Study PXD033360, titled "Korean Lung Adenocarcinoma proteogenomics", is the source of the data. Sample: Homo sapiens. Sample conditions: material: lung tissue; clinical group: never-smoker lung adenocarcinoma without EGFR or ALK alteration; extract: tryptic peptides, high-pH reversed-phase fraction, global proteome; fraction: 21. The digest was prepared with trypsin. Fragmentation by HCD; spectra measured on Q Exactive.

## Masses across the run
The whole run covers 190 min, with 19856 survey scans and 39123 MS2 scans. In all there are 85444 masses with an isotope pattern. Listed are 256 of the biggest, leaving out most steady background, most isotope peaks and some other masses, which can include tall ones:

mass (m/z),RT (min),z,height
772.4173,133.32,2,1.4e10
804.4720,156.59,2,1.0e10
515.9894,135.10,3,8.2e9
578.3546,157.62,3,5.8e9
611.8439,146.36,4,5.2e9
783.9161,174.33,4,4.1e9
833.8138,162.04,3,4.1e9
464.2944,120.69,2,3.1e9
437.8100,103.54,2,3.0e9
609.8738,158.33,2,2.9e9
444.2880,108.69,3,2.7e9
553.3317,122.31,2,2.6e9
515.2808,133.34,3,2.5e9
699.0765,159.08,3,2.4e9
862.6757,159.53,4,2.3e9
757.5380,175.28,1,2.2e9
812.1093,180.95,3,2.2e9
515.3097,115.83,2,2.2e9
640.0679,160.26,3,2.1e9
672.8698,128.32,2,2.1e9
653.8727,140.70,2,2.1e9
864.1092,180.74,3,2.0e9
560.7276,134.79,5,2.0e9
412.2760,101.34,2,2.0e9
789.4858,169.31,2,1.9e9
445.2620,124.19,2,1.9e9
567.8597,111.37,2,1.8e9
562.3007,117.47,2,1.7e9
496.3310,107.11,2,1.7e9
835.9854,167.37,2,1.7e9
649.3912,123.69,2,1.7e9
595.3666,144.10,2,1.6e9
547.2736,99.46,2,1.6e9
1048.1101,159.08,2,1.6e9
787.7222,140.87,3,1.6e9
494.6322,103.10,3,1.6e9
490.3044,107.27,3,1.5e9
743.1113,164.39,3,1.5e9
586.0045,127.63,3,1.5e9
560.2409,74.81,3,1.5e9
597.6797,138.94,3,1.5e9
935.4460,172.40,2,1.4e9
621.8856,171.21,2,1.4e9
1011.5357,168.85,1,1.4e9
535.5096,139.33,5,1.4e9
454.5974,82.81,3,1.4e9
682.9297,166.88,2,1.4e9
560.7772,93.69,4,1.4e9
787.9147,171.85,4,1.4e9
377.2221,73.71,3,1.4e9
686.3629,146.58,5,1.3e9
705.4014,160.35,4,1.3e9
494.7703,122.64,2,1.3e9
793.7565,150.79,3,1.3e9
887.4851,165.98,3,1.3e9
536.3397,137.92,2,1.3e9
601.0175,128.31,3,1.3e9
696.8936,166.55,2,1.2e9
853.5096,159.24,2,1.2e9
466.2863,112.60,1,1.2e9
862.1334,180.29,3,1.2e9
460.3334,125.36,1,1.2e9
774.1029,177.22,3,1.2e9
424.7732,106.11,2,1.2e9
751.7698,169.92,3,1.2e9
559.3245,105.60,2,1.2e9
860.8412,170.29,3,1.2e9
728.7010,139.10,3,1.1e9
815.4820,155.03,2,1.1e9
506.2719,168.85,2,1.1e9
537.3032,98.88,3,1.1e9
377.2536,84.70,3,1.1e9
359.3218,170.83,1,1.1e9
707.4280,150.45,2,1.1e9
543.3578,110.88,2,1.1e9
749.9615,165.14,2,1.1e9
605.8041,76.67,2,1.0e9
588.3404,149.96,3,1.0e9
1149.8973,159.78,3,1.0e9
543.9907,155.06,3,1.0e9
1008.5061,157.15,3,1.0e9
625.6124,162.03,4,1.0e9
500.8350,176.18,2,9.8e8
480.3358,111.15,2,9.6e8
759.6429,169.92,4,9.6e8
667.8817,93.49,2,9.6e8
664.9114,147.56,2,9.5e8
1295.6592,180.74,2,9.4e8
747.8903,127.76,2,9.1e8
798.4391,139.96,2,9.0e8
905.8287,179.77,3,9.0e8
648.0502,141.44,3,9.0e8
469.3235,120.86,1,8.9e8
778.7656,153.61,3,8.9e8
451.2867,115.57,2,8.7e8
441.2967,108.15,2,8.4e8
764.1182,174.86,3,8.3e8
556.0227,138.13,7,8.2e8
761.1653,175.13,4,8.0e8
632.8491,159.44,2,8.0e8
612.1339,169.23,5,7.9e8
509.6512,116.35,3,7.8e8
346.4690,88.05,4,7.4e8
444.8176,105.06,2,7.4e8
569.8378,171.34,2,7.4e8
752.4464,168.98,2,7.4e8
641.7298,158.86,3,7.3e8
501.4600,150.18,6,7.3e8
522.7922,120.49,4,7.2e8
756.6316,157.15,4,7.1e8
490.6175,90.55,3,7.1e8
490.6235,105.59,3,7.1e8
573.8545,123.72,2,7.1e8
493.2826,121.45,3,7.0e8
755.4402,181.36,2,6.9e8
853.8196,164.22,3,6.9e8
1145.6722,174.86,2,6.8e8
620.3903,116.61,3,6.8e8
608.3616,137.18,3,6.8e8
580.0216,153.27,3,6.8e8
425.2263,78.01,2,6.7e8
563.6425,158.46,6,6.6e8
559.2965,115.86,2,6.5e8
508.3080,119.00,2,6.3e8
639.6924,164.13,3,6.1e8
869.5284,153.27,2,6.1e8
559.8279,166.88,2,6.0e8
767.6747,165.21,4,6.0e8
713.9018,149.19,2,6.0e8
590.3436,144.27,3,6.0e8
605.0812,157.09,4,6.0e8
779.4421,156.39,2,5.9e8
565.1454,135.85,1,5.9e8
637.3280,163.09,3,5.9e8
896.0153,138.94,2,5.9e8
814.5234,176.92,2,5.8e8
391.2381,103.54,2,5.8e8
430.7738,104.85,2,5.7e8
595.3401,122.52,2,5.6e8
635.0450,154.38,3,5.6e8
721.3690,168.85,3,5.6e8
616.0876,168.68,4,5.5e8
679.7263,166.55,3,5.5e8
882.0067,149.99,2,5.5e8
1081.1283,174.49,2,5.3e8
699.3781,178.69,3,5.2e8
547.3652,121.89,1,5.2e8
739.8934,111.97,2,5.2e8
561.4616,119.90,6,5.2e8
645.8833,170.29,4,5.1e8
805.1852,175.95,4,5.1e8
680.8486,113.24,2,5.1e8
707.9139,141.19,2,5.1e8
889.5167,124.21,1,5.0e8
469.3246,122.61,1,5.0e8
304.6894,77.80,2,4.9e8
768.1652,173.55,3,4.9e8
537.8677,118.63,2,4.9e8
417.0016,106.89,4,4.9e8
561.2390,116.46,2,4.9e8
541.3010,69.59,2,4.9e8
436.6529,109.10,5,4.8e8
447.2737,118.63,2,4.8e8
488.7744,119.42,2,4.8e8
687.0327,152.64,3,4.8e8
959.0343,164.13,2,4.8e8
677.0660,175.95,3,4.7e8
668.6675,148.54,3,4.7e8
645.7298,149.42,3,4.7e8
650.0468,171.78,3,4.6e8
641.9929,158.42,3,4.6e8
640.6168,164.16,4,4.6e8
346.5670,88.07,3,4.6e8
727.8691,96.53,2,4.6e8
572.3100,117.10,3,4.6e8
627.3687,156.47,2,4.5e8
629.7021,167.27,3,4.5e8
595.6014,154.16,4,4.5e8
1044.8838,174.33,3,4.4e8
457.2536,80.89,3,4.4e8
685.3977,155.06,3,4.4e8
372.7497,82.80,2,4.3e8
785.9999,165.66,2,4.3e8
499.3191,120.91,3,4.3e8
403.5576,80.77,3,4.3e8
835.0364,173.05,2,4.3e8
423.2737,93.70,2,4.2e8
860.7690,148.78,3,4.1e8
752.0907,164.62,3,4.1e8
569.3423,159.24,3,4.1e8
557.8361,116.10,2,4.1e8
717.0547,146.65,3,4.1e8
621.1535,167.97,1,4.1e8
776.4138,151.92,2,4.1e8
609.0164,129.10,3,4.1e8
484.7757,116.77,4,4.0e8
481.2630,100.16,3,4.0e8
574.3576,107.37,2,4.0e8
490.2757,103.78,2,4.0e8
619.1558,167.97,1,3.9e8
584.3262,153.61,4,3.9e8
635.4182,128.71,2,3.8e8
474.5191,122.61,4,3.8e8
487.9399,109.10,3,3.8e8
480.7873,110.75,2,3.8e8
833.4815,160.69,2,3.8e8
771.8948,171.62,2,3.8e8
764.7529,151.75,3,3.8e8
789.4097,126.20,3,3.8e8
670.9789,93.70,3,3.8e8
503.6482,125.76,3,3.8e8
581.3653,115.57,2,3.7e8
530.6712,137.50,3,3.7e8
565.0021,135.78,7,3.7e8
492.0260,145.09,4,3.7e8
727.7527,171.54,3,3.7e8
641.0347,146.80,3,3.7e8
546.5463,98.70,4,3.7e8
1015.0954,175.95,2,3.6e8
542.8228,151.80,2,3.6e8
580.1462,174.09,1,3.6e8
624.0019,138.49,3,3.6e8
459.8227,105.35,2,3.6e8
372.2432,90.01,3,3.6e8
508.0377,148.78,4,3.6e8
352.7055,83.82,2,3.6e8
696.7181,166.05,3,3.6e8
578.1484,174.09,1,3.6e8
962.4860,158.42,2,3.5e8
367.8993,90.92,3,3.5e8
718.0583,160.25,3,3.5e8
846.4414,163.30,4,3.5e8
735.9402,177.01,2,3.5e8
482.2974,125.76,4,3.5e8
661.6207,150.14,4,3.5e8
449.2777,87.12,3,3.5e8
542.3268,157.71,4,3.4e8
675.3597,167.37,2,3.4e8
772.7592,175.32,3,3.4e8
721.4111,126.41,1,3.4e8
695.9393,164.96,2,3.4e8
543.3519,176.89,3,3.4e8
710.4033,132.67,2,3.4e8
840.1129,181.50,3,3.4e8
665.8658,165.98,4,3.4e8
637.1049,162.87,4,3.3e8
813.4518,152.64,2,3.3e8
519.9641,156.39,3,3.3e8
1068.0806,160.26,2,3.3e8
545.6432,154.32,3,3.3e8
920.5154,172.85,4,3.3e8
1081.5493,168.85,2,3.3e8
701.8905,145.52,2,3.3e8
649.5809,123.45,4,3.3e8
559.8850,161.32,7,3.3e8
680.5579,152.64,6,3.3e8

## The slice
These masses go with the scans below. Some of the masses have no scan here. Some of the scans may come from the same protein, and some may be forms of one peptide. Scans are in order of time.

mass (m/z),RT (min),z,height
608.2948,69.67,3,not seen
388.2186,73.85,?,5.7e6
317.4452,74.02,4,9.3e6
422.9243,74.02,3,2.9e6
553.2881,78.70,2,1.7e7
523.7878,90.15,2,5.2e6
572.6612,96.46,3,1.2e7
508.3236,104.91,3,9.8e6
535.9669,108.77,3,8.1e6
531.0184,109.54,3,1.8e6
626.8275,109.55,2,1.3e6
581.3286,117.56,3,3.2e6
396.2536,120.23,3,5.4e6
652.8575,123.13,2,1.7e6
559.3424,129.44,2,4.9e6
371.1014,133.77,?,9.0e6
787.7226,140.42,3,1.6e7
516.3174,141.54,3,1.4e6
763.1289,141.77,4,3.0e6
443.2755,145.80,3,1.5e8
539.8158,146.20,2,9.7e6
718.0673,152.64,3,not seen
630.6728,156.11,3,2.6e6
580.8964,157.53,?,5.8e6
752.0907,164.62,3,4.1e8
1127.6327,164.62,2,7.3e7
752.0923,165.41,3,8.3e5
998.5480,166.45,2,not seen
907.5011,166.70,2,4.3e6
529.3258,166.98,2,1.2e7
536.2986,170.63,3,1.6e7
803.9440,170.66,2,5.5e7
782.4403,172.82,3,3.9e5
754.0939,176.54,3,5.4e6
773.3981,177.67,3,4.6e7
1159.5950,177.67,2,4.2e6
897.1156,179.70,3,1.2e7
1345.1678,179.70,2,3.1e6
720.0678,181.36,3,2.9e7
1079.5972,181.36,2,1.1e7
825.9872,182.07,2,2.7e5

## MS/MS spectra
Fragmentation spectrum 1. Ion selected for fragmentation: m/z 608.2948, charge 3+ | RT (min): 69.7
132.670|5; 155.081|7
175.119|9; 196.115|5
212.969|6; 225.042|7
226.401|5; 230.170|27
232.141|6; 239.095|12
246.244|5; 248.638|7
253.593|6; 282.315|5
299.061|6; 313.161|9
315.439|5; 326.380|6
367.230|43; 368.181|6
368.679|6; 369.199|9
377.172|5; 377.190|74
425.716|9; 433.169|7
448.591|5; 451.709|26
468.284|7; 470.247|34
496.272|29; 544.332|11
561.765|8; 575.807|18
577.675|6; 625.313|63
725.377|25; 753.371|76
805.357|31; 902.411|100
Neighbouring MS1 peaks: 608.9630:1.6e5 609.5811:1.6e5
Fragment ions: {"902.411": "y8", "753.371": "b4", "377.190": "b4^2", "625.313": "b3", "367.230": "b1", "470.247": "y4", "805.357": "y7", "496.272": "b2", "230.170": "tag ion", "451.709": "y8^2", "725.377": "a4", "313.161": "b3^2", "175.119": "y1", "369.199": "y3", "425.716": "b5^2", "155.081": "int. PG", "248.638": "b2^2", "433.169": "int. PGYD", "368.679": "b4-NH3^2", "368.181": "b4-H2O^2", "232.141": "y2"}
Rank 1: (tmt)-HEEQPAPGYDTHGR [99%]

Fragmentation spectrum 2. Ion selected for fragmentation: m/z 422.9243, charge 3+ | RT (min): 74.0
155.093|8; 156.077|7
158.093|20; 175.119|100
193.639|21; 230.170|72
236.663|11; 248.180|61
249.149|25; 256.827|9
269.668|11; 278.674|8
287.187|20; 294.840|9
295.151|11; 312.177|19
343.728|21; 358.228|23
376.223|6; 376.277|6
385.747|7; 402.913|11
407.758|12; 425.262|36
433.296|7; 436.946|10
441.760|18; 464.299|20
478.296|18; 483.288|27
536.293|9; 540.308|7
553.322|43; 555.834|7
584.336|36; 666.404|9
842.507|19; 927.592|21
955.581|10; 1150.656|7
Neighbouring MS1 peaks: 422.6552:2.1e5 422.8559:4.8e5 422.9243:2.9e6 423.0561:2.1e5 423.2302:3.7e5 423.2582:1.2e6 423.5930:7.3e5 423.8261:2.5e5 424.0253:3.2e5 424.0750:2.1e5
Fragment ions: {"175.119": "y1", "230.170": "tag ion", "553.322": "y4", "584.336": "b3-NH3", "425.262": "y3", "483.288": "b2-NH3", "193.639": "b1^2", "927.592": "a6", "158.093": "y1-NH3", "842.507": "b5", "312.177": "y2", "478.296": "b6^2", "295.151": "y2-NH3", "955.581": "b6", "536.293": "y4-NH3", "666.404": "y5"}
Rank 1: (tmt)-RNTLQLHR [99%]

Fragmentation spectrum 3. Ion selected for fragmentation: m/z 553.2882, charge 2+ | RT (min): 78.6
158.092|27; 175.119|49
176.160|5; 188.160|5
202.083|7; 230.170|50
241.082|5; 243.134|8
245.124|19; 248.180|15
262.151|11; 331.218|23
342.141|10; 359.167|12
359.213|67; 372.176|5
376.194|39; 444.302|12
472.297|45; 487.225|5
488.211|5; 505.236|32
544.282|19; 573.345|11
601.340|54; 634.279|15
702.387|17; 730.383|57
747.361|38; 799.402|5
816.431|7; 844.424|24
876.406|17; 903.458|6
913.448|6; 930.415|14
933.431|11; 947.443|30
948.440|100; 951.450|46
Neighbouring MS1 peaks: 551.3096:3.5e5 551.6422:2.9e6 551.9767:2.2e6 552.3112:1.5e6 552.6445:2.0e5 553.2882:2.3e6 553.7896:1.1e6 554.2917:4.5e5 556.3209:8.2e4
Fragment ions: {"359.213": "b1", "730.383": "b4", "601.340": "b3", "230.170": "tag ion", "175.119": "y1", "472.297": "b2", "376.194": "y3", "747.361": "y6", "505.236": "y4", "158.092": "y1-NH3", "844.424": "b5", "331.218": "a1", "245.124": "y2-NH3", "544.282": "precursor-H2O^2", "702.387": "a4", "634.279": "y5", "359.167": "y3-NH3", "444.302": "a2", "573.345": "a3", "262.151": "y2", "243.134": "int. IE", "816.431": "a5", "202.083": "int. NS", "913.448": "b6-H2O", "487.225": "y4-H2O", "372.176": "int. IEE", "488.211": "y4-NH3"}
Rank 1: (tmt)-EIEENSR [99%]

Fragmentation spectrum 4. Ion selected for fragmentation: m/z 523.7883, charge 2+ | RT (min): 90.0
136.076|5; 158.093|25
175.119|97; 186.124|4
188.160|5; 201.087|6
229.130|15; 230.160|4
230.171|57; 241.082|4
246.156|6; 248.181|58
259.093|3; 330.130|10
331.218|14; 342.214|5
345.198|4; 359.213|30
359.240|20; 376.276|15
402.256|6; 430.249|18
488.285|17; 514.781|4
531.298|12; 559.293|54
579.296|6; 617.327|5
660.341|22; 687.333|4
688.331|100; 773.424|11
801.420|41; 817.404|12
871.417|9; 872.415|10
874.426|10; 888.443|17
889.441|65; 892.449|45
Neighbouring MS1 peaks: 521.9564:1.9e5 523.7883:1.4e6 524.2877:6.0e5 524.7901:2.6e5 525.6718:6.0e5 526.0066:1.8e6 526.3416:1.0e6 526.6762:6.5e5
Fragment ions: {"688.331": "b4", "175.119": "y1", "230.171": "tag ion", "559.293": "b3", "801.420": "b5", "359.213": "b1", "158.093": "y1-NH3", "660.341": "a4", "359.240": "y3", "430.249": "b2", "488.285": "y4", "229.130": "y2-NH3", "331.218": "a1", "531.298": "a3", "773.424": "a5", "330.130": "int. AEE", "201.087": "int. AE", "246.156": "y2", "402.256": "a2", "342.214": "y3-NH3", "617.327": "y5", "514.781": "precursor-H2O^2", "241.082": "int. EE-H2O", "259.093": "int. EE"}
Rank 1: (tmt)-EAEELAR [85%] / (tmt)-EAEEIAR [10%]

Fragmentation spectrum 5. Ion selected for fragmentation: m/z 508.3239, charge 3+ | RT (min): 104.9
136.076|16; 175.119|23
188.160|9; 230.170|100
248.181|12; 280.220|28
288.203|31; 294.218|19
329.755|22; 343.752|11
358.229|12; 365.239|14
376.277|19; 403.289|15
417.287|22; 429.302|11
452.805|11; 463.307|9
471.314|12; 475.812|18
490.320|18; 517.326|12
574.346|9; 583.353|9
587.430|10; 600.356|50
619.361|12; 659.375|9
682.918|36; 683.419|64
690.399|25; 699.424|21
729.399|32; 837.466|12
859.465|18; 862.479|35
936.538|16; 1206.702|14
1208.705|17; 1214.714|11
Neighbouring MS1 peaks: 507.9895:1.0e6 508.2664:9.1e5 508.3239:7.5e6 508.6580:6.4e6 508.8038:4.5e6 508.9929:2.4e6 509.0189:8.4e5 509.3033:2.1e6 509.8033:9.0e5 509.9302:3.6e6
Fragment ions: {"230.170": "tag ion", "690.399": "y4", "417.287": "b3^2", "376.277": "y1", "294.218": "b1^2", "490.320": "y2", "936.538": "y6", "517.326": "b5^2", "619.361": "y3", "837.466": "y5", "452.805": "b4^2", "343.752": "b2^2", "587.430": "b1", "574.346": "b6^2"}
Rank 1: (tmt)-K(tmt)VFAENK(tmt) [99%]

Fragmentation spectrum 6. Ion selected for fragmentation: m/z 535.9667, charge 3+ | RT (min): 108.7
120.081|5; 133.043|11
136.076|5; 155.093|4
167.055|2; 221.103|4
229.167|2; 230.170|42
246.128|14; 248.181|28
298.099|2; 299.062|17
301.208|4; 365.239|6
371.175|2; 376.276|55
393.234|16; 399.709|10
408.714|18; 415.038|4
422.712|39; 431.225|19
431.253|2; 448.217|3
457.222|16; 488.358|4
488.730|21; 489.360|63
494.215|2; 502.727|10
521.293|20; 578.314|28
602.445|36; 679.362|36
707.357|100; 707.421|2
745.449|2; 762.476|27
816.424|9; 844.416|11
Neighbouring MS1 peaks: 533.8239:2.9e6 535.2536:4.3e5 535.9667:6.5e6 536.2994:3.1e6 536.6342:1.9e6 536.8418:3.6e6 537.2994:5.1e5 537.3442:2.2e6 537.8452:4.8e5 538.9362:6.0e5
Fragment ions: {"707.357": "b4", "489.360": "y2", "376.276": "y1", "230.170": "tag ion", "422.712": "b5^2", "679.362": "a4", "602.445": "y3", "578.314": "b3", "762.476": "y4", "521.293": "b2", "393.234": "b1", "133.043": "imm C(cam)", "844.416": "b5", "502.727": "b6^2", "816.424": "a5", "365.239": "a1", "136.076": "imm Y", "494.215": "b6-NH3^2", "298.099": "int. HC(cam)", "745.449": "y4-NH3"}
Rank 1: (tmt)-YQGEHC(cam)LLK(tmt) [99%]

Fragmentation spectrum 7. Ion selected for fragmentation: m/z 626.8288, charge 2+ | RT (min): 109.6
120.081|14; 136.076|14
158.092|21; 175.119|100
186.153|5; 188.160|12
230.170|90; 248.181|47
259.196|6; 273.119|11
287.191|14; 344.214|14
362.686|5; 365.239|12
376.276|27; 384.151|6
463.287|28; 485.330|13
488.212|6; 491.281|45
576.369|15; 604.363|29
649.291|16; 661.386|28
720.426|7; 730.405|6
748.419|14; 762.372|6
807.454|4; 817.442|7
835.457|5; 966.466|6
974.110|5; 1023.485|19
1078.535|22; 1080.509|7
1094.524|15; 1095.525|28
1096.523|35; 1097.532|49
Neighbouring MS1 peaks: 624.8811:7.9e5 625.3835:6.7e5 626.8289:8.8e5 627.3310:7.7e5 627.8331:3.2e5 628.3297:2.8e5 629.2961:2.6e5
Fragment ions: {"175.119": "y1", "230.170": "tag ion", "491.281": "b3", "604.363": "b4", "661.386": "b5", "463.287": "a3", "1078.535": "b9", "158.092": "y1-NH3", "649.291": "y6", "576.369": "a4", "287.191": "b1", "120.081": "imm F", "344.214": "b2", "748.419": "b6", "273.119": "y2-NH3", "817.442": "b7-H2O", "720.426": "a6", "259.196": "a1", "730.405": "b6-H2O", "488.212": "y4-NH3", "762.372": "y7", "966.466": "y9", "835.457": "b7", "807.454": "a7"}
Rank 1: (tmt)-GGFLGSSQDR [99%]

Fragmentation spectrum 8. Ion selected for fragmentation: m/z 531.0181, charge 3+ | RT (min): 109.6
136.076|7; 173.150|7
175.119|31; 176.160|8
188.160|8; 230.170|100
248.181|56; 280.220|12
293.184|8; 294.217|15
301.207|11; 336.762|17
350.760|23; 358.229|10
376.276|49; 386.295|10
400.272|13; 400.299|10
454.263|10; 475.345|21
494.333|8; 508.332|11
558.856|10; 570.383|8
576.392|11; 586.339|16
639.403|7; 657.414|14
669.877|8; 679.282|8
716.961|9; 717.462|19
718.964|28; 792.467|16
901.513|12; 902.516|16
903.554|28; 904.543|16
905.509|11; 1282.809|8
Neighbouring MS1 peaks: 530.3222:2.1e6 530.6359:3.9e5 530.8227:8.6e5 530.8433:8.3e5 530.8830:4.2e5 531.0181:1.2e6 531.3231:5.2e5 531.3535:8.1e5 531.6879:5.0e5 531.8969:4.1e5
Fragment ions: {"230.170": "tag ion", "376.276": "y1", "350.760": "b2^2", "475.345": "y2", "792.467": "y5", "294.217": "b1^2", "576.392": "y3", "508.332": "b5^2", "558.856": "b6^2"}
Rank 1: (tmt)-K(tmt)LVSETVK(tmt) [99%]

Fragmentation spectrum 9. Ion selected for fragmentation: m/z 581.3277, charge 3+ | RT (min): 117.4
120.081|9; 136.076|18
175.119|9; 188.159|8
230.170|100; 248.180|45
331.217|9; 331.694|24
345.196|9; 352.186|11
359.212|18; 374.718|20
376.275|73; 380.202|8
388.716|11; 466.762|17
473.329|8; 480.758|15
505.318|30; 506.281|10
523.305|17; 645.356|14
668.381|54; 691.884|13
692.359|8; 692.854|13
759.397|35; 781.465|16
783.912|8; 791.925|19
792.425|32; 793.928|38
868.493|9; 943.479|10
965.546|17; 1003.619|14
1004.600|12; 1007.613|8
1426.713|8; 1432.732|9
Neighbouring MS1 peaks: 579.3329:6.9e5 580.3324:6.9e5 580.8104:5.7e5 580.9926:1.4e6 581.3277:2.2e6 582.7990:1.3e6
Fragment ions: {"230.170": "tag ion", "376.275": "y1", "668.381": "y3", "759.397": "b4-NH3", "505.318": "y2", "331.694": "b3^2", "136.076": "imm Y", "359.212": "b1", "965.546": "y6", "781.465": "y4", "480.758": "b6^2", "645.356": "b3-NH3", "691.884": "y9^2", "388.716": "b4^2", "943.479": "b6-NH3", "506.281": "b2", "331.217": "a1", "868.493": "y5", "120.081": "imm F", "380.202": "b4-NH3^2"}
Rank 1: (tmt)-EFRNPSIYEK(tmt) isolated at M+1 [99%]

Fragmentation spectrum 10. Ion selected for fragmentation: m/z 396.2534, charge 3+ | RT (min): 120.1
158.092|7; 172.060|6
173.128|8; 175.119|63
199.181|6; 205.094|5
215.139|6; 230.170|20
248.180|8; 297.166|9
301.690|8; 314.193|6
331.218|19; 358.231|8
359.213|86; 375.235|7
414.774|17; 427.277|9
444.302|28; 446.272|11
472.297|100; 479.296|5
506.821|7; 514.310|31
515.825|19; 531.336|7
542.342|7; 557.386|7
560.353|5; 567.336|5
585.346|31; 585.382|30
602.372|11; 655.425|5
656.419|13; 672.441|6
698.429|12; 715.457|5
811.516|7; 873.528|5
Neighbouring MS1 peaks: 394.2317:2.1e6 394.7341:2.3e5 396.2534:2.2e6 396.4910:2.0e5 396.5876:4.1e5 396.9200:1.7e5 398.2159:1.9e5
Fragment ions: {"472.297": "b2", "359.213": "b1", "175.119": "y1", "514.310": "y4-NH3", "585.346": "y5-NH3", "585.382": "b3", "444.302": "y3", "230.170": "tag ion", "331.218": "y2", "414.774": "y7^2", "656.419": "b4", "698.429": "y6-NH3", "602.372": "y5", "427.277": "y3-NH3", "301.690": "y5^2", "358.231": "y6^2", "158.092": "y1-NH3", "531.336": "y4", "811.516": "y7-NH3", "557.386": "a3", "506.821": "b7^2", "314.193": "y2-NH3", "715.457": "y6"}
Rank 1: (tmt)-ELLASLRR [80%] / (tmt)-ELIATVRR [20%]

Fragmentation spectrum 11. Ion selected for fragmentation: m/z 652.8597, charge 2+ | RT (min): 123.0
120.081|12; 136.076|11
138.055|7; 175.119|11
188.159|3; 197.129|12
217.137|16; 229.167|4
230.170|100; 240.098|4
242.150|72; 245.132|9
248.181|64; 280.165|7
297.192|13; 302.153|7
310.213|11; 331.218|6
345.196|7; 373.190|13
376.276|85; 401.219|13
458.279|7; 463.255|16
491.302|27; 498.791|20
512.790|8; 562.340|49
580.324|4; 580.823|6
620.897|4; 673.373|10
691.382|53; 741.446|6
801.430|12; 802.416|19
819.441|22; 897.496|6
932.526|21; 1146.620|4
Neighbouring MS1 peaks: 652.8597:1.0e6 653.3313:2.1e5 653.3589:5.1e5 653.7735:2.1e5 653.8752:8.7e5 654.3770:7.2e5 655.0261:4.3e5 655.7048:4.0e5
Fragment ions: {"230.170": "tag ion", "376.276": "y1", "242.150": "b3", "691.382": "y4", "562.340": "y3", "491.302": "y2", "819.441": "y5", "932.526": "y6", "802.416": "y5-NH3", "217.137": "int. LM-CO", "373.190": "b4", "401.219": "y5-H2O^2", "801.430": "y5-H2O", "673.373": "y4-H2O", "245.132": "int. LM", "302.153": "int. GLM", "345.196": "a4"}
Rank 1: AGLMLQEADK(tmt) [99%]

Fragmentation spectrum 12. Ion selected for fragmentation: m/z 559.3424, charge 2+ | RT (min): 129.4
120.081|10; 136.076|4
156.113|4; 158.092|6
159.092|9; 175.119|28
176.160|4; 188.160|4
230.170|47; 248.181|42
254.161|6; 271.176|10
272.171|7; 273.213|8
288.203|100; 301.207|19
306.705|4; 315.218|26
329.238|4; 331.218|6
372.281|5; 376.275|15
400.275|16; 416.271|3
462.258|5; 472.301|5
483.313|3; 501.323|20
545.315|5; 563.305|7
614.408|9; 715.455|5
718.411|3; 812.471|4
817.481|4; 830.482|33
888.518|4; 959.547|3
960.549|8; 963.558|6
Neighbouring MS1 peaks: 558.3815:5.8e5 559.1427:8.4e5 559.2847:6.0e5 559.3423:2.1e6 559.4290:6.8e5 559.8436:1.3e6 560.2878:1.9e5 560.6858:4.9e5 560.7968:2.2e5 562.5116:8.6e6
Fragment ions: {"288.203": "y2", "230.170": "tag ion", "830.482": "b6", "175.119": "y1", "501.323": "b3", "301.207": "b1", "400.275": "b2", "271.176": "y2-NH3", "614.408": "b4", "273.213": "a1", "158.092": "y1-NH3", "372.281": "a2", "715.455": "b5", "817.481": "y7", "812.471": "b6-H2O", "483.313": "b3-H2O", "718.411": "y6"}
Rank 1: (tmt)-AVTITDLR [99%]

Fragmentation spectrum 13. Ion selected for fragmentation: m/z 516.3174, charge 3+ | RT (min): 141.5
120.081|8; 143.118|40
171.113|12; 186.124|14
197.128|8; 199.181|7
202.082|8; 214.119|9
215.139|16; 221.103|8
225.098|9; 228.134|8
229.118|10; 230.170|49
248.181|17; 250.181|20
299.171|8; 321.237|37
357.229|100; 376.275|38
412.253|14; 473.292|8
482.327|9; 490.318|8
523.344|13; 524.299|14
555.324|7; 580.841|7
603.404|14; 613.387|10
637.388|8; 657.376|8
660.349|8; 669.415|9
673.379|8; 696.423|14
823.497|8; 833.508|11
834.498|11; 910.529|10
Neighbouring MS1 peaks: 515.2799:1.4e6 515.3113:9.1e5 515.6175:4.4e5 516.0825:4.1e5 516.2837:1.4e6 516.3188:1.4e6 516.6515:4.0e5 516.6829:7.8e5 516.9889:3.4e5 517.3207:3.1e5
Fragment ions: none
Rank 1: no peptide assigned

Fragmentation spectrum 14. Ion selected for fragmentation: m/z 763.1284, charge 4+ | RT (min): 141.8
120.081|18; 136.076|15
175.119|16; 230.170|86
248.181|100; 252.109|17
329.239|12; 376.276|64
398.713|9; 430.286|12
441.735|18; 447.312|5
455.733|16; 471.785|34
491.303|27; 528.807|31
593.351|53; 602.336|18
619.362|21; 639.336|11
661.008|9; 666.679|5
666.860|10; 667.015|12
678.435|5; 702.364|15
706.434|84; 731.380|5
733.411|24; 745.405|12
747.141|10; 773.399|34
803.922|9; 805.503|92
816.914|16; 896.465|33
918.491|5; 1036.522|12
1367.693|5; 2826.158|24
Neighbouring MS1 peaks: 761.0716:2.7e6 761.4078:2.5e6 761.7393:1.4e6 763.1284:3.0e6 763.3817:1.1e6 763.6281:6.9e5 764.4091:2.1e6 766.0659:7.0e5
Fragment ions: {"805.503": "b5", "230.170": "tag ion", "706.434": "b4", "376.276": "y1", "593.351": "b3", "471.785": "b6^2", "896.465": "y5", "528.807": "b7^2", "491.303": "y2", "733.411": "y4", "619.362": "y3", "602.336": "b8^2", "120.081": "imm F", "252.109": "int. HN", "816.914": "b13^2", "136.076": "imm Y", "430.286": "b2", "329.239": "b1", "1036.522": "y7-CH4SO", "666.860": "b9^2", "731.380": "b10^2", "678.435": "a4"}
Rank 1: (tmt)-VTYLVHNFEEGGGVAM(ox)GM(ox)YNQDK(tmt) [99%]

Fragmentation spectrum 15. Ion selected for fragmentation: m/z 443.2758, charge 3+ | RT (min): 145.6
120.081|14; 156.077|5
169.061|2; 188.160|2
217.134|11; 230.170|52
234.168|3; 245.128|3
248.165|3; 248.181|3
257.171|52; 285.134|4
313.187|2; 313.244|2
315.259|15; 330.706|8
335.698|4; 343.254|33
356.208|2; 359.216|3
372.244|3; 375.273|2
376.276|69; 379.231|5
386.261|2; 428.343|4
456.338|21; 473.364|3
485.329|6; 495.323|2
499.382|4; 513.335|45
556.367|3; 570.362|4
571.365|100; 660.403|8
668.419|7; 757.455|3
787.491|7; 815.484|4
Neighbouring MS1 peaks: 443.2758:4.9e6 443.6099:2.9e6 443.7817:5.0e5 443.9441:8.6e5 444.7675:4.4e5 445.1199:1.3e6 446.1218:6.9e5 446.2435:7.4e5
Fragment ions: {"571.365": "b3", "376.276": "y1", "257.171": "y2^2", "230.170": "tag ion", "513.335": "y2", "343.254": "b1", "456.338": "b2", "315.259": "a1", "120.081": "imm F", "217.134": "int. PF-CO", "660.403": "y3", "330.706": "y3^2", "668.419": "b4", "787.491": "a5", "379.231": "y4^2", "815.484": "b5", "285.134": "int. FH", "428.343": "a2", "245.128": "int. PF", "757.455": "y4", "495.323": "y2-H2O"}
Rank 1: (tmt)-LIDPFHK(tmt) [99%]

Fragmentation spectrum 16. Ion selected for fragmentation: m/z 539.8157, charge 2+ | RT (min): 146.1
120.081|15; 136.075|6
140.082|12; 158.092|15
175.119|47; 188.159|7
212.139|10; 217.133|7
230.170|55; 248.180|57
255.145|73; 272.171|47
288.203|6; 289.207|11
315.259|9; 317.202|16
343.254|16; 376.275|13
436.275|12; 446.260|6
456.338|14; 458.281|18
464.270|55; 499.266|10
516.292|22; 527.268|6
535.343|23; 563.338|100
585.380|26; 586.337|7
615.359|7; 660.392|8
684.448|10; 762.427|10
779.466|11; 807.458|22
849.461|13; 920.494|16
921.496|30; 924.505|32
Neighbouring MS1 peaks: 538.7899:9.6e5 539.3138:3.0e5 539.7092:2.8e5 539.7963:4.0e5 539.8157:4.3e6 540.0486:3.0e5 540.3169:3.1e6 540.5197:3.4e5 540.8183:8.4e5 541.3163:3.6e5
Fragment ions: {"563.338": "b3", "255.145": "y2-NH3", "464.270": "b2", "230.170": "tag ion", "175.119": "y1", "272.171": "y2", "535.343": "a3", "807.458": "b5", "516.292": "y4", "317.202": "b1", "158.092": "y1-NH3", "120.081": "imm F", "436.275": "a2", "779.466": "a5", "289.207": "a1", "499.266": "y4-NH3", "762.427": "y6", "660.392": "b4", "615.359": "y5", "446.260": "b2-H2O"}
Rank 1: (tmt)-SFVPFPR [99%]

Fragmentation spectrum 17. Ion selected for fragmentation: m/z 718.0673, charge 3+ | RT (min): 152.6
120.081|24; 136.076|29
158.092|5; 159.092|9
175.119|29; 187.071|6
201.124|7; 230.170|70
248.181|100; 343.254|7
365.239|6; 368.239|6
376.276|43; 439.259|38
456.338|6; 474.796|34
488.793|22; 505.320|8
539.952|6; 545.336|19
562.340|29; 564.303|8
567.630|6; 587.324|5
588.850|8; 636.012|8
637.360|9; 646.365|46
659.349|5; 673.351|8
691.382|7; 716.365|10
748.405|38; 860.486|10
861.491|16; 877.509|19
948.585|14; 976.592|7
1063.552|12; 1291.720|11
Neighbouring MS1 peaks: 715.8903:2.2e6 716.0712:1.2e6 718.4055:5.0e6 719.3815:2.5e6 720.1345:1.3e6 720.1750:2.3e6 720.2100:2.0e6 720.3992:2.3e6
Fragment ions: {"230.170": "tag ion", "646.365": "b9^2", "376.276": "y1", "748.405": "y5", "439.259": "b5^2", "562.340": "y3", "136.076": "imm Y", "488.793": "b6^2", "877.509": "b5", "545.336": "b7^2", "861.491": "y6", "1063.552": "y8", "1291.720": "b9", "860.486": "b5-NH3", "637.360": "b9-H2O^2", "505.320": "y2", "588.850": "b8^2", "201.124": "int. LS", "691.382": "y4", "187.071": "int. GE"}
Rank 1: (tmt)-RYTLNVLSDLGEGEK(tmt) [90%]

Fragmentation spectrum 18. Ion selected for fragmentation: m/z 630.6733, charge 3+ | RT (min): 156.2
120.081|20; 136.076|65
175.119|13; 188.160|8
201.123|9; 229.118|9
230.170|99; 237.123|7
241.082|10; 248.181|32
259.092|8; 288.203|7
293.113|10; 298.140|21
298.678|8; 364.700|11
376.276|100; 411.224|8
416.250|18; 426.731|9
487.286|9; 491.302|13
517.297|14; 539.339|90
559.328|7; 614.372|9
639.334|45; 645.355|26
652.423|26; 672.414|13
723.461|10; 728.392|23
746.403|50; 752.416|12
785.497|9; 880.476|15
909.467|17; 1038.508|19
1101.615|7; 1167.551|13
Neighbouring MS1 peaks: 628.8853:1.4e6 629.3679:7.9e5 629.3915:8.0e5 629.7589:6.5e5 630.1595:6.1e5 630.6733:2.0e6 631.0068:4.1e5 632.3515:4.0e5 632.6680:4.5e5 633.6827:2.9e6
Fragment ions: {"376.276": "y1", "230.170": "tag ion", "539.339": "y2", "136.076": "imm Y", "746.403": "b4", "652.423": "y3", "645.355": "b3", "728.392": "b4-H2O", "1038.508": "b6", "416.250": "b1", "909.467": "b5", "517.297": "b2", "1167.551": "b7", "293.113": "int. YE", "241.082": "int. EE-H2O", "723.461": "y4", "259.092": "int. EE"}
Rank 1: (tmt)-WTQTYEEALYK(tmt) [99%]

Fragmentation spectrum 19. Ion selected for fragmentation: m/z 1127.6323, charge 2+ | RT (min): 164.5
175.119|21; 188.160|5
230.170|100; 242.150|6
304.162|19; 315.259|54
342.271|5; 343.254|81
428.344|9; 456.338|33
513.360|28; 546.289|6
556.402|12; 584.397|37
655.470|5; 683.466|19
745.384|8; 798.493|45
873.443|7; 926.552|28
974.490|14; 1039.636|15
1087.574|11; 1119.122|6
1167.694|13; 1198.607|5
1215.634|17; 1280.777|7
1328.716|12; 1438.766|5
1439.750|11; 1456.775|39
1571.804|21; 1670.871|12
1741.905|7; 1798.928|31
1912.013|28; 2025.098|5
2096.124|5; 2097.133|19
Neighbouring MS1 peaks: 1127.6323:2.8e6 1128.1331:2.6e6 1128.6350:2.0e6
Fragment ions: {"230.170": "tag ion", "343.254": "b1", "315.259": "a1", "798.493": "b6", "1456.775": "y12", "584.397": "b4", "456.338": "b2", "1798.928": "y16", "513.360": "b3", "926.552": "b7", "1912.013": "y17", "1571.804": "y13", "175.119": "y1", "304.162": "y2", "683.466": "b5", "1215.634": "y10", "1039.636": "b8", "974.490": "y8", "1167.694": "b9", "1670.871": "y14", "1328.716": "y11", "556.402": "a4", "1439.750": "y12-NH3", "1087.574": "y9", "428.344": "a2", "745.384": "y6", "1741.905": "y15", "873.443": "y7", "1280.777": "b10", "1119.122": "precursor-NH3^2", "546.289": "y4", "242.150": "int. QI", "655.470": "a5", "1198.607": "y10-NH3", "1438.766": "y12-H2O"}
Rank 1: (tmt)-IIGAVDQIQLTQAQLEER [99%]

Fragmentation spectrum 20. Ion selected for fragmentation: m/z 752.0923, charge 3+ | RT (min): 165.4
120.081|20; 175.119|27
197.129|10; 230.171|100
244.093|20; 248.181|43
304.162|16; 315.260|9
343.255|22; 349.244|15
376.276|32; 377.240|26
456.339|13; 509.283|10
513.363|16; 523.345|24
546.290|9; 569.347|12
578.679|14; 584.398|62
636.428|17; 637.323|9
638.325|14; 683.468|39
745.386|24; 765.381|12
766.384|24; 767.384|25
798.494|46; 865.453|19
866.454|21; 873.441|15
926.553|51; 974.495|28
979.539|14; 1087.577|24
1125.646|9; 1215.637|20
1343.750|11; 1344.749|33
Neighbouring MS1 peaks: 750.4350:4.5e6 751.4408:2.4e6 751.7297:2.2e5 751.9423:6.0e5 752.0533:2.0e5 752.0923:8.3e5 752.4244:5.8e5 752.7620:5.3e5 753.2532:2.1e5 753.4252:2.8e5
The same neutral mass as scan 19, at another charge. Shared peaks include that scan's y1, y2, y4, y6, y7, y8, y9 and y10.
Fragment ions: {"230.171": "tag ion", "584.398": "b4", "926.553": "b7", "798.494": "b6", "683.468": "b5", "974.495": "y8", "175.119": "y1", "1087.577": "y9", "745.386": "y6", "343.255": "b1", "244.093": "int. DQ", "1215.637": "y10", "304.162": "y2", "513.363": "b3", "873.441": "y7", "456.339": "b2", "546.290": "y4", "315.260": "a1"}
Rank 1: (tmt)-IIGAVDQIQLTQAQLEER [99%]

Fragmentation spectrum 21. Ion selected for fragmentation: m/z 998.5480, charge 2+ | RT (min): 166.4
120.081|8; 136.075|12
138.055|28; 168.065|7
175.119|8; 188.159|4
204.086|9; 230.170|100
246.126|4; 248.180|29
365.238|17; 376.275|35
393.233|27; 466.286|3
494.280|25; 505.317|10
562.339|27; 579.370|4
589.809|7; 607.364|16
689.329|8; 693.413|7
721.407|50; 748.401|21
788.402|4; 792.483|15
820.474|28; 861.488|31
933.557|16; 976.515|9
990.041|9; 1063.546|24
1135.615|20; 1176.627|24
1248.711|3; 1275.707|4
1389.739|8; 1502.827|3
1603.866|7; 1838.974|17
Relative to scan 17, this peptide measures about 156.10 Da lighter. Recurring here: scan 17's y1, y2, y3, y5, y6 and y8. Shifted by that mass: that scan's b5 to 721.407 (b4 here), b9 to 1135.615 (b8 here).
Fragment ions: {"230.170": "tag ion", "721.407": "b4", "376.275": "y1", "861.488": "y6", "820.474": "b5", "562.339": "y3", "393.233": "b1", "494.280": "b2", "1176.627": "y9", "1063.546": "y8", "748.401": "y5", "1135.615": "b8", "365.238": "a1", "933.557": "b6", "607.364": "b3", "792.483": "a5", "136.075": "imm Y", "505.317": "y2", "976.515": "y7", "990.041": "precursor-NH3^2", "1389.739": "y11", "1603.866": "y13", "693.413": "a4", "579.370": "a3", "1275.707": "y10", "1502.827": "y12", "466.286": "a2", "1248.711": "b9"}
Rank 1: (tmt)-YTLNVLSDLGEGEK(tmt) [90%]

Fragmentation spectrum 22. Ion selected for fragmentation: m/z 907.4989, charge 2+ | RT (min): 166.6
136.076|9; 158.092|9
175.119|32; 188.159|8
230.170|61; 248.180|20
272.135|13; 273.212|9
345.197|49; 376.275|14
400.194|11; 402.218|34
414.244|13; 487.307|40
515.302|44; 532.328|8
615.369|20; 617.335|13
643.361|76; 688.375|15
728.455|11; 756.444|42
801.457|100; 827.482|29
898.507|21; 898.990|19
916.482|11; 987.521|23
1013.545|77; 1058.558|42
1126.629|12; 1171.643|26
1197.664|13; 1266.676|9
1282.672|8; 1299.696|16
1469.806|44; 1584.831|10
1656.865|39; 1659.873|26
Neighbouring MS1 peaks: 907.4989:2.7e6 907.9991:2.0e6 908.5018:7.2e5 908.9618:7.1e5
Fragment ions: {"801.457": "y7", "1013.545": "b8", "643.361": "b4", "230.170": "tag ion", "345.197": "b1", "515.302": "b3", "1469.806": "y14", "1058.558": "y10", "756.444": "b5", "487.307": "a3", "402.218": "b2", "175.119": "y1", "827.482": "b6", "1171.643": "y11", "987.521": "y9", "615.369": "a4", "898.990": "precursor-NH3^2", "1299.696": "y12", "688.375": "y6", "272.135": "y2-NH3", "1197.664": "b10", "617.335": "y5", "1126.629": "b9", "916.482": "y8", "400.194": "y3-NH3", "728.455": "a5", "1266.676": "b11-H2O", "158.092": "y1-NH3", "1282.672": "y12-NH3"}
Rank 1: (tmt)-DGLQLAADIASLQNR [99%]

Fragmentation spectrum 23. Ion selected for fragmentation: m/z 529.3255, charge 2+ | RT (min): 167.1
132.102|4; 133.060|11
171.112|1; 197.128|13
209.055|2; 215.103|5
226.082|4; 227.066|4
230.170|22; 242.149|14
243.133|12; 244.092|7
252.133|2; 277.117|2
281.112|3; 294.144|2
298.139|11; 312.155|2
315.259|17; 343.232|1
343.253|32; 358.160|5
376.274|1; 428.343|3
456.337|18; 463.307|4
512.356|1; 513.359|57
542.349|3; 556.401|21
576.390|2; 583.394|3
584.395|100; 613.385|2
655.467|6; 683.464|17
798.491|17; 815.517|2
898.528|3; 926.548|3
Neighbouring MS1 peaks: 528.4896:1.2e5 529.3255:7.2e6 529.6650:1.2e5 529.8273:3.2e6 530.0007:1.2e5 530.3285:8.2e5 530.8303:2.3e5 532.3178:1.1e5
Compared with scan 19, this peptide measures about 1196.61 Da lighter. Shared peaks include that scan's b1, b2, b3, b4, b5, b6 and b7. Moved by the same mass: scan 19's y11 to 132.102 (y1 here).
Fragment ions: {"584.395": "b4", "513.359": "b3", "343.253": "b1", "230.170": "tag ion", "556.401": "a4", "456.337": "b2", "798.491": "b6", "315.259": "a1", "683.464": "b5", "242.149": "y2-H2O", "243.133": "y2-NH3", "244.092": "int. DQ", "655.467": "a5", "358.160": "y3-NH3", "215.103": "int. VD", "132.102": "y1", "926.548": "b7", "428.343": "a2", "171.112": "int. IG"}
Rank 1: (tmt)-IIGAVDQI [99%]

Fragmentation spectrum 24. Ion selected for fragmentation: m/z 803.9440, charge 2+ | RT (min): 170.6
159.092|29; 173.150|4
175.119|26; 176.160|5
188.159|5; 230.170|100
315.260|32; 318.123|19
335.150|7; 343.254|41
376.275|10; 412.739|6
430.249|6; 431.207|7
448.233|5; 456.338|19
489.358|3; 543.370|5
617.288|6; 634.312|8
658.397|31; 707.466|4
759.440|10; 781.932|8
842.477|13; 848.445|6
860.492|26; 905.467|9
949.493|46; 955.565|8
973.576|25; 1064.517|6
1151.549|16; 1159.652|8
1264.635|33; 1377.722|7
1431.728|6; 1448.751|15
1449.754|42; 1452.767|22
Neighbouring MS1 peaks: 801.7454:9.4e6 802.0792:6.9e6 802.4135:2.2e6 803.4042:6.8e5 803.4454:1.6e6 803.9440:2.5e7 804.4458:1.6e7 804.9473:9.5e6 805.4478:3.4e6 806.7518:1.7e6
Fragment ions: {"230.170": "tag ion", "949.493": "y7", "343.254": "b1", "1264.635": "y10", "315.260": "a1", "658.397": "b4", "159.092": "imm W", "175.119": "y1", "860.492": "b6", "973.576": "b7", "318.123": "y2-NH3", "456.338": "b2", "1151.549": "y9", "842.477": "b6-H2O", "759.440": "b5", "1159.652": "b8", "955.565": "b7-H2O", "634.312": "y4", "335.150": "y2", "431.207": "y3-NH3", "1064.517": "y8", "617.288": "y4-NH3", "848.445": "y6", "448.233": "y3", "543.370": "b3"}
Rank 1: (tmt)-ILSDTTLWLC(cam)R [99%]

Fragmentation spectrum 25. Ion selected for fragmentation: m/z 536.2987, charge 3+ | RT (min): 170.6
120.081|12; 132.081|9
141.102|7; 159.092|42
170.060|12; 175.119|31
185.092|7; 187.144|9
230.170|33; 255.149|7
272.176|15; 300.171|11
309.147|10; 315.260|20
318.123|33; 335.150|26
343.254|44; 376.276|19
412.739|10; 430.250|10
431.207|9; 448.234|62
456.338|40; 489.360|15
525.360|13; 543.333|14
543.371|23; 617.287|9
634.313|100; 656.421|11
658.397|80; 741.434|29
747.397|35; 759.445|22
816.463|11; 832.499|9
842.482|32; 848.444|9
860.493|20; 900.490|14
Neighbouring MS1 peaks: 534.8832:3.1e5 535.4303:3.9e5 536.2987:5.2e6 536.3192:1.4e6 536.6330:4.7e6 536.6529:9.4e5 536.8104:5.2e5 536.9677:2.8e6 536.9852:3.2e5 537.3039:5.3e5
Same neutral mass as scan 24, at another charge and at about the same time. The peaks in common include scan 24's b4, b5, b6, y1, y2, y3, y4 and y6.
Fragment ions: {"634.313": "y4", "658.397": "b4", "448.234": "y3", "343.254": "b1", "159.092": "imm W", "456.338": "b2", "747.397": "y5", "230.170": "tag ion", "318.123": "y2-NH3", "842.482": "b6-H2O", "175.119": "y1", "741.434": "b5-H2O", "335.150": "y2", "543.371": "b3", "759.445": "b5", "860.493": "b6", "315.260": "a1", "272.176": "int. LW-CO", "525.360": "b3-H2O", "300.171": "int. LW", "309.147": "y4-NH3^2", "431.207": "y3-NH3", "848.444": "y6", "832.499": "a6", "617.287": "y4-NH3"}
Rank 1: (tmt)-ILSDTTLWLC(cam)R [99%]

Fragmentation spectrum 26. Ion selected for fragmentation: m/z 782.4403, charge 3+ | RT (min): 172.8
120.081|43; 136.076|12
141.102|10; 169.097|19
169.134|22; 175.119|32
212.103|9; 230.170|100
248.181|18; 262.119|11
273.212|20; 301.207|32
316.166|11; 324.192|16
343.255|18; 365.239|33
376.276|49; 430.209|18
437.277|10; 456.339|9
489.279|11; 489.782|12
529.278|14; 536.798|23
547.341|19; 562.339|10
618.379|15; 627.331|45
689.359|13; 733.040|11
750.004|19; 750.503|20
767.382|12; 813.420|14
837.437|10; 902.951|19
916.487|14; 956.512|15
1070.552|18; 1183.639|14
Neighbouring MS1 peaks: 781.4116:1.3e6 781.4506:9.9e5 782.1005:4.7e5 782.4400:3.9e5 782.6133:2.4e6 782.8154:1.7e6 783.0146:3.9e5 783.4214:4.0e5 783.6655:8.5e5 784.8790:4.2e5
Fragment ions: none
Rank 1: no peptide assigned

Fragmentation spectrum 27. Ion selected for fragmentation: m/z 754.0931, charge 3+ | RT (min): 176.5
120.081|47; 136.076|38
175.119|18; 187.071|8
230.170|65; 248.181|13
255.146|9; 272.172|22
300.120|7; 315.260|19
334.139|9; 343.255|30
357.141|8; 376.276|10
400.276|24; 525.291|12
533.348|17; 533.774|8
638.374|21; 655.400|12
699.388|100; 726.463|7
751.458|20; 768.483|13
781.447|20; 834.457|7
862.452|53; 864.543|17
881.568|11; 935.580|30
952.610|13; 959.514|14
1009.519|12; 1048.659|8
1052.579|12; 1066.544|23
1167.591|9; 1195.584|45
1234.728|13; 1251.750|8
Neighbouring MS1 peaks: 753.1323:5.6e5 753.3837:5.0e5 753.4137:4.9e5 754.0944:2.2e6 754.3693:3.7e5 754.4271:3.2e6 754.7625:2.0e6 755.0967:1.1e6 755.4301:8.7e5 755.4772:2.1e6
Fragment ions: {"699.388": "b5", "230.170": "tag ion", "862.452": "b6", "120.081": "imm F", "1195.584": "b9", "136.076": "imm Y", "343.255": "b1", "935.580": "y8-NH3", "400.276": "b2", "1066.544": "b8", "272.172": "y2", "638.374": "y5-NH3", "751.458": "y6-NH3", "781.447": "y13^2", "315.260": "a1", "175.119": "y1", "864.543": "y7-NH3", "533.348": "y9^2", "959.514": "y17^2", "1234.728": "y11-NH3", "952.610": "y8", "768.483": "y6", "525.291": "y4-NH3", "1009.519": "b7", "655.400": "y5", "881.568": "y7", "255.146": "y2-NH3", "1167.591": "a9", "334.139": "int. FGE", "1048.659": "y9-NH3", "357.141": "int. GPSD", "187.071": "int. GE", "1251.750": "y11", "834.457": "a6", "300.120": "int. PSD"}
Rank 1: (tmt)-LGPSDYFGEIALLLNRPR [99%]

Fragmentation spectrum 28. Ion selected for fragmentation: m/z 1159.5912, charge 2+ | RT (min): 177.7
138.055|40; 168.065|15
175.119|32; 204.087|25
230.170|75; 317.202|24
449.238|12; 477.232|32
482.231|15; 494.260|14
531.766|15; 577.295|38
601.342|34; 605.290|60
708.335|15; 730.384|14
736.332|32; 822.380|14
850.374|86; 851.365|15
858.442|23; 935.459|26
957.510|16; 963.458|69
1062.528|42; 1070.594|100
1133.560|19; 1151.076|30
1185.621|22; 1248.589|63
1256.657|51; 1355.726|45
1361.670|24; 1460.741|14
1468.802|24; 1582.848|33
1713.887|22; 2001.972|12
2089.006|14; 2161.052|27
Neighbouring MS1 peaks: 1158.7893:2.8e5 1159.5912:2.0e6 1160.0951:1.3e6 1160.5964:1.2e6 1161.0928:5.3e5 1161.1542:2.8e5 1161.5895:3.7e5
Fragment ions: {"1070.594": "y9", "850.374": "b5", "230.170": "tag ion", "963.458": "b6", "1248.589": "b9", "605.290": "b3", "1256.657": "y11", "1355.726": "y12", "1062.528": "b7", "577.295": "a3", "601.342": "y5", "1582.848": "y14", "736.332": "b4", "477.232": "b2", "175.119": "y1", "1151.076": "precursor-NH3^2", "935.459": "a6", "1361.670": "b10", "1468.802": "y13", "317.202": "b1", "858.442": "y7", "1713.887": "y15", "1185.621": "y10", "1133.560": "b8", "957.510": "y8", "708.335": "a4", "1460.741": "b11", "730.384": "y6", "822.380": "a5", "449.238": "a2", "2001.972": "y17"}
Rank 1: (tmt)-SC(cam)QMNLVADLVQEVQQAR [99%]

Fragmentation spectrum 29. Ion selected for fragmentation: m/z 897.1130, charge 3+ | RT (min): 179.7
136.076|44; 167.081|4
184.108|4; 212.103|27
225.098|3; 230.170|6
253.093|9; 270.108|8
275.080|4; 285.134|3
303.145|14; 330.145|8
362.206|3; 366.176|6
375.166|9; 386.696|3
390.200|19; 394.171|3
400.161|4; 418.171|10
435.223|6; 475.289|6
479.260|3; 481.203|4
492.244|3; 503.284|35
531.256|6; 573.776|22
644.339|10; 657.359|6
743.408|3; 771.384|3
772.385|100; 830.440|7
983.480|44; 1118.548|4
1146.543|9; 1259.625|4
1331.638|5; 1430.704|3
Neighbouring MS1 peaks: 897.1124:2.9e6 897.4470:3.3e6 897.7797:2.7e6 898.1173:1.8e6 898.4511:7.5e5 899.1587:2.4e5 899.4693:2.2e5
Fragment ions: {"772.385": "b5", "983.480": "b7", "136.076": "imm Y", "503.284": "b2", "212.103": "int. PN", "390.200": "b1", "303.145": "y2", "418.171": "y3", "644.339": "y5", "375.166": "int. PNY", "253.093": "int. DH", "1146.543": "b8", "270.108": "int. PGD", "830.440": "y7", "531.256": "y4", "230.170": "tag ion", "475.289": "a2", "657.359": "b4", "366.176": "int. IDH", "1331.638": "y12", "275.080": "int. NC(cam)", "184.108": "int. PN-CO", "481.203": "int. PGDPN", "400.161": "y3-H2O", "1259.625": "b9", "1118.548": "a8", "225.098": "int. DH-CO", "362.206": "a1", "1430.704": "y13", "479.260": "int. LIDH", "285.134": "y2-H2O", "743.408": "y6"}
Rank 1: (tmt)-C(cam)LPGDPNYLVGANC(cam)VSVLIDHF [99%]

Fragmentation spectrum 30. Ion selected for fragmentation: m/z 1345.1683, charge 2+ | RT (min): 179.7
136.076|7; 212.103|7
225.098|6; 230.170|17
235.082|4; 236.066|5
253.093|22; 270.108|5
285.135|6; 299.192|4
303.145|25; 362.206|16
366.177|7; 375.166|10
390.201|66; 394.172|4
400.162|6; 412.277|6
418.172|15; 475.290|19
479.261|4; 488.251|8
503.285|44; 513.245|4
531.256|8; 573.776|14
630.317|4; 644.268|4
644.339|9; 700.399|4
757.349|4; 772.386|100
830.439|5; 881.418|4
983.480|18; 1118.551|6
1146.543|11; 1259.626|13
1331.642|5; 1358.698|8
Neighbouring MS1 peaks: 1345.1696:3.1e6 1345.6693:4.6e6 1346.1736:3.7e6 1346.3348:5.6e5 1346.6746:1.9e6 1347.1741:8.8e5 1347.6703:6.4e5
The same neutral mass as scan 29, in a different charge state and at about the same time. Shared peaks include that scan's b8, b9, y2, y3, y4, y5, y7 and y12.
Fragment ions: {"772.386": "b5", "390.201": "b1", "503.285": "b2", "303.145": "y2", "253.093": "int. DH", "475.290": "a2", "983.480": "b7", "230.170": "tag ion", "362.206": "a1", "418.172": "y3", "1259.626": "b9", "1146.543": "b8", "375.166": "int. PNY", "644.339": "y5", "1358.698": "b10", "488.251": "int. PNYL", "531.256": "y4", "366.177": "int. IDH", "212.103": "int. PN", "136.076": "imm Y", "225.098": "int. DH-CO", "285.135": "y2-H2O", "400.162": "y3-H2O", "1118.551": "a8", "270.108": "int. PGD", "830.439": "y7", "1331.642": "y12", "644.268": "int. PGDPNY", "513.245": "y4-H2O", "479.261": "int. LIDH"}
Rank 1: (tmt)-C(cam)LPGDPNYLVGANC(cam)VSVLIDHF [99%]

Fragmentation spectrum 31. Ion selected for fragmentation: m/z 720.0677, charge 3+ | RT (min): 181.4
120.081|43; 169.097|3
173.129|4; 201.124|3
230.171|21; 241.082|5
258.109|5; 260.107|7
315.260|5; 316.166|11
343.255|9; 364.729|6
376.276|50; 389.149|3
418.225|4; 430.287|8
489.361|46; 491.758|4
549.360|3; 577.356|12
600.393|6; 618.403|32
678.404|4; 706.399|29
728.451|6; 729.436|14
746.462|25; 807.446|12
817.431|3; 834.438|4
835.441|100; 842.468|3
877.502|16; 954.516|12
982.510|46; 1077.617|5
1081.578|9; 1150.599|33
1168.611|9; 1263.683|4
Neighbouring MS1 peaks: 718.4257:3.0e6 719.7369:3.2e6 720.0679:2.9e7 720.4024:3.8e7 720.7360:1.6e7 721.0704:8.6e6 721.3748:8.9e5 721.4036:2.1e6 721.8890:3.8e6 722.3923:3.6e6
Fragment ions: {"835.441": "b5", "376.276": "y1", "489.361": "y2", "982.510": "b6", "120.081": "imm F", "1150.599": "b8-H2O", "618.403": "y3", "706.399": "b4", "746.462": "y4", "230.171": "tag ion", "877.502": "y5", "729.436": "y4-NH3", "807.446": "a5", "954.516": "a6", "577.356": "b3", "1168.611": "b8", "1081.578": "b7", "343.255": "b1", "430.287": "b2", "260.107": "int. MQ", "600.393": "y3-H2O", "364.729": "y4-H2O^2", "728.451": "y4-H2O", "1077.617": "y7", "315.260": "a1", "258.109": "int. QE", "678.404": "a4", "1263.683": "b9-H2O", "173.129": "int. SL-CO", "549.360": "a3", "201.124": "int. SL", "817.431": "b5-H2O", "389.149": "int. MQE"}
Rank 1: (tmt)-ISFEEFVSLMQELK(tmt) [99%]

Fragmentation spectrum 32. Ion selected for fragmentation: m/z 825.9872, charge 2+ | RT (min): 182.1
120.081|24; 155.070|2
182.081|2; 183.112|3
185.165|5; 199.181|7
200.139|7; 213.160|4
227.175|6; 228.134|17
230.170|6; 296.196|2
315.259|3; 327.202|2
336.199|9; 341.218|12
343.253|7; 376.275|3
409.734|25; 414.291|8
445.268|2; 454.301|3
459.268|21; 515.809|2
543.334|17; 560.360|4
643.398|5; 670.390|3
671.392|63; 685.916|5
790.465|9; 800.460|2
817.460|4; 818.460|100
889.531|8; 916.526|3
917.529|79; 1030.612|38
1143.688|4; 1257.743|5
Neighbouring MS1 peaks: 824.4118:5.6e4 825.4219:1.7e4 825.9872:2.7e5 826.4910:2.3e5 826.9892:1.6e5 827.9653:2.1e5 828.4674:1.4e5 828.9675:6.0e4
Fragment ions: {"818.460": "b5", "917.529": "b6", "671.392": "b4", "1030.612": "b7", "120.081": "imm F", "228.134": "int. LN", "543.334": "b3", "341.218": "int. LLN", "790.465": "a5", "889.531": "a6", "414.291": "b2", "200.139": "int. LN-CO", "199.181": "int. LL-CO", "343.253": "b1", "227.175": "int. LL", "230.170": "tag ion", "185.165": "int. VL-CO", "643.398": "a4", "1257.743": "b9", "1143.688": "b8", "213.160": "int. VL", "315.259": "a1", "454.301": "int. LLNL", "182.081": "y1", "327.202": "int. NLV"}
Rank 1: (tmt)-LAEQFVLLNLVY [99%]

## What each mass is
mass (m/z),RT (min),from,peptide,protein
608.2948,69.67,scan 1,(tmt)-HEEQPAPGYDTHGR,TJP1
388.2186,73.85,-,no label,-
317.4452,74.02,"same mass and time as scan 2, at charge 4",(tmt)-RNTLQLHR,RPL15
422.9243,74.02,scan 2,(tmt)-RNTLQLHR,RPL15
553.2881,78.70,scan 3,(tmt)-EIEENSR,PDXDC1
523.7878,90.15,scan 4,(tmt)-EAEELAR,STAMBP (or a close relative)
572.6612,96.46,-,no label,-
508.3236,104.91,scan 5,(tmt)-K(tmt)VFAENK(tmt),AGR2
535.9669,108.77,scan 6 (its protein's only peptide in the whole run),(tmt)-YQGEHC(cam)LLK(tmt),TRNT1 (rests on one peptide)
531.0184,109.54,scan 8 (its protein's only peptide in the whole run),(tmt)-K(tmt)LVSETVK(tmt),RFC1 (rests on one peptide)
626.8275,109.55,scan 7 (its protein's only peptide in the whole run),(tmt)-GGFLGSSQDR,AGTRAP (rests on one peptide)
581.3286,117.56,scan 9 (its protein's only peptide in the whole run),(tmt)-EFRNPSIYEK(tmt) isolated at M+1,SAP30BP (rests on one peptide)
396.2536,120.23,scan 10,(tmt)-ELLASLRR (uncertain),"FADD, if the peptide is right"
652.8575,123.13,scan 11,AGLMLQEADK(tmt),PLS1
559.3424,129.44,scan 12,(tmt)-AVTITDLR,STAMBP
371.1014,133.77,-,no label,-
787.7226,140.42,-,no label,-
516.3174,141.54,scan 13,no label,-
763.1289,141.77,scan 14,(tmt)-VTYLVHNFEEGGGVAM(ox)GM(ox)YNQDK(tmt),IDH1
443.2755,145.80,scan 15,(tmt)-LIDPFHK(tmt),RPL15
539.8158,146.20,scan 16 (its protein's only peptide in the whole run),(tmt)-SFVPFPR,DERPC (rests on one peptide)
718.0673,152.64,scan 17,(tmt)-RYTLNVLSDLGEGEK(tmt),PLS1
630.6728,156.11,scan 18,(tmt)-WTQTYEEALYK(tmt),AGR2
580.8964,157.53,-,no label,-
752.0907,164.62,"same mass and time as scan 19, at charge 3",(tmt)-IIGAVDQIQLTQAQLEER,CAVIN1
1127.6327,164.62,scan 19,(tmt)-IIGAVDQIQLTQAQLEER,CAVIN1
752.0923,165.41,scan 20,(tmt)-IIGAVDQIQLTQAQLEER,CAVIN1
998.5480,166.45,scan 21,(tmt)-YTLNVLSDLGEGEK(tmt),PLS1
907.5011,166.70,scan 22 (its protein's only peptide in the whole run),(tmt)-DGLQLAADIASLQNR,VMA22 (rests on one peptide)
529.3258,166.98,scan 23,(tmt)-IIGAVDQI,CAVIN1
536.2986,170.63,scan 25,(tmt)-ILSDTTLWLC(cam)R,PDXDC1 (or a close relative)
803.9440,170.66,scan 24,(tmt)-ILSDTTLWLC(cam)R,PDXDC1 (or a close relative)
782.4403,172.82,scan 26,no label,-
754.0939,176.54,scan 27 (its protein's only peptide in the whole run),(tmt)-LGPSDYFGEIALLLNRPR,PRKAR1B (rests on one peptide)
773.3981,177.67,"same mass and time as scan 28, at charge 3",(tmt)-SC(cam)QMNLVADLVQEVQQAR,FADD
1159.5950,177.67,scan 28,(tmt)-SC(cam)QMNLVADLVQEVQQAR,FADD
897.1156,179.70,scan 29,(tmt)-C(cam)LPGDPNYLVGANC(cam)VSVLIDHF,TJP1
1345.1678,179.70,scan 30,(tmt)-C(cam)LPGDPNYLVGANC(cam)VSVLIDHF,TJP1
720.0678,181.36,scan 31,(tmt)-ISFEEFVSLMQELK(tmt),PLS1
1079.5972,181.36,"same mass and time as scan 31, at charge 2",(tmt)-ISFEEFVSLMQELK(tmt),PLS1
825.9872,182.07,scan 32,(tmt)-LAEQFVLLNLVY,AGR2

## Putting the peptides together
- Scans 1, 29 and 30: 2 peptides of Tight junction protein 1 (TJP1, Q07157). These scans cover residues 1157-1170 and 1727-1748 of its 1748 residues.
- Scans 2 and 15: 2 peptides of Large ribosomal subunit protein eL15 (RPL15, P61313). These scans cover residues 134-140 and 195-202 of its 204 residues.
- Scans 3, 24 and 25: 2 peptides of Pyridoxal-dependent decarboxylase domain-containing protein 1 (PDXDC1, Q6P996). These scans cover residues 117-127 and 598-604 of its 788 residues. 1 of the peptides could also come from a close relative.
- Scans 4 and 12: 2 peptides of STAM-binding protein (STAMBP, O95630). These scans cover residues 128-134 and 417-424 of its 424 residues. 1 of the peptides could also come from a close relative.
- Scans 5, 18 and 32: 3 peptides of Anterior gradient protein 2 homolog (AGR2, O95994). These scans cover residues 54-64, 89-95 and 100-111 of its 175 residues.
- Scans 11, 17, 21 and 31: 4 peptides of Plastin-1 (PLS1, Q14651). These scans cover residues 71-84, 335-344 and 502-516 of its 629 residues.
- Scans 19, 20 and 23: 2 peptides of Caveolae-associated protein 1 (CAVIN1, Q6NZI2). These scans cover residues 61-78 of its 390 residues.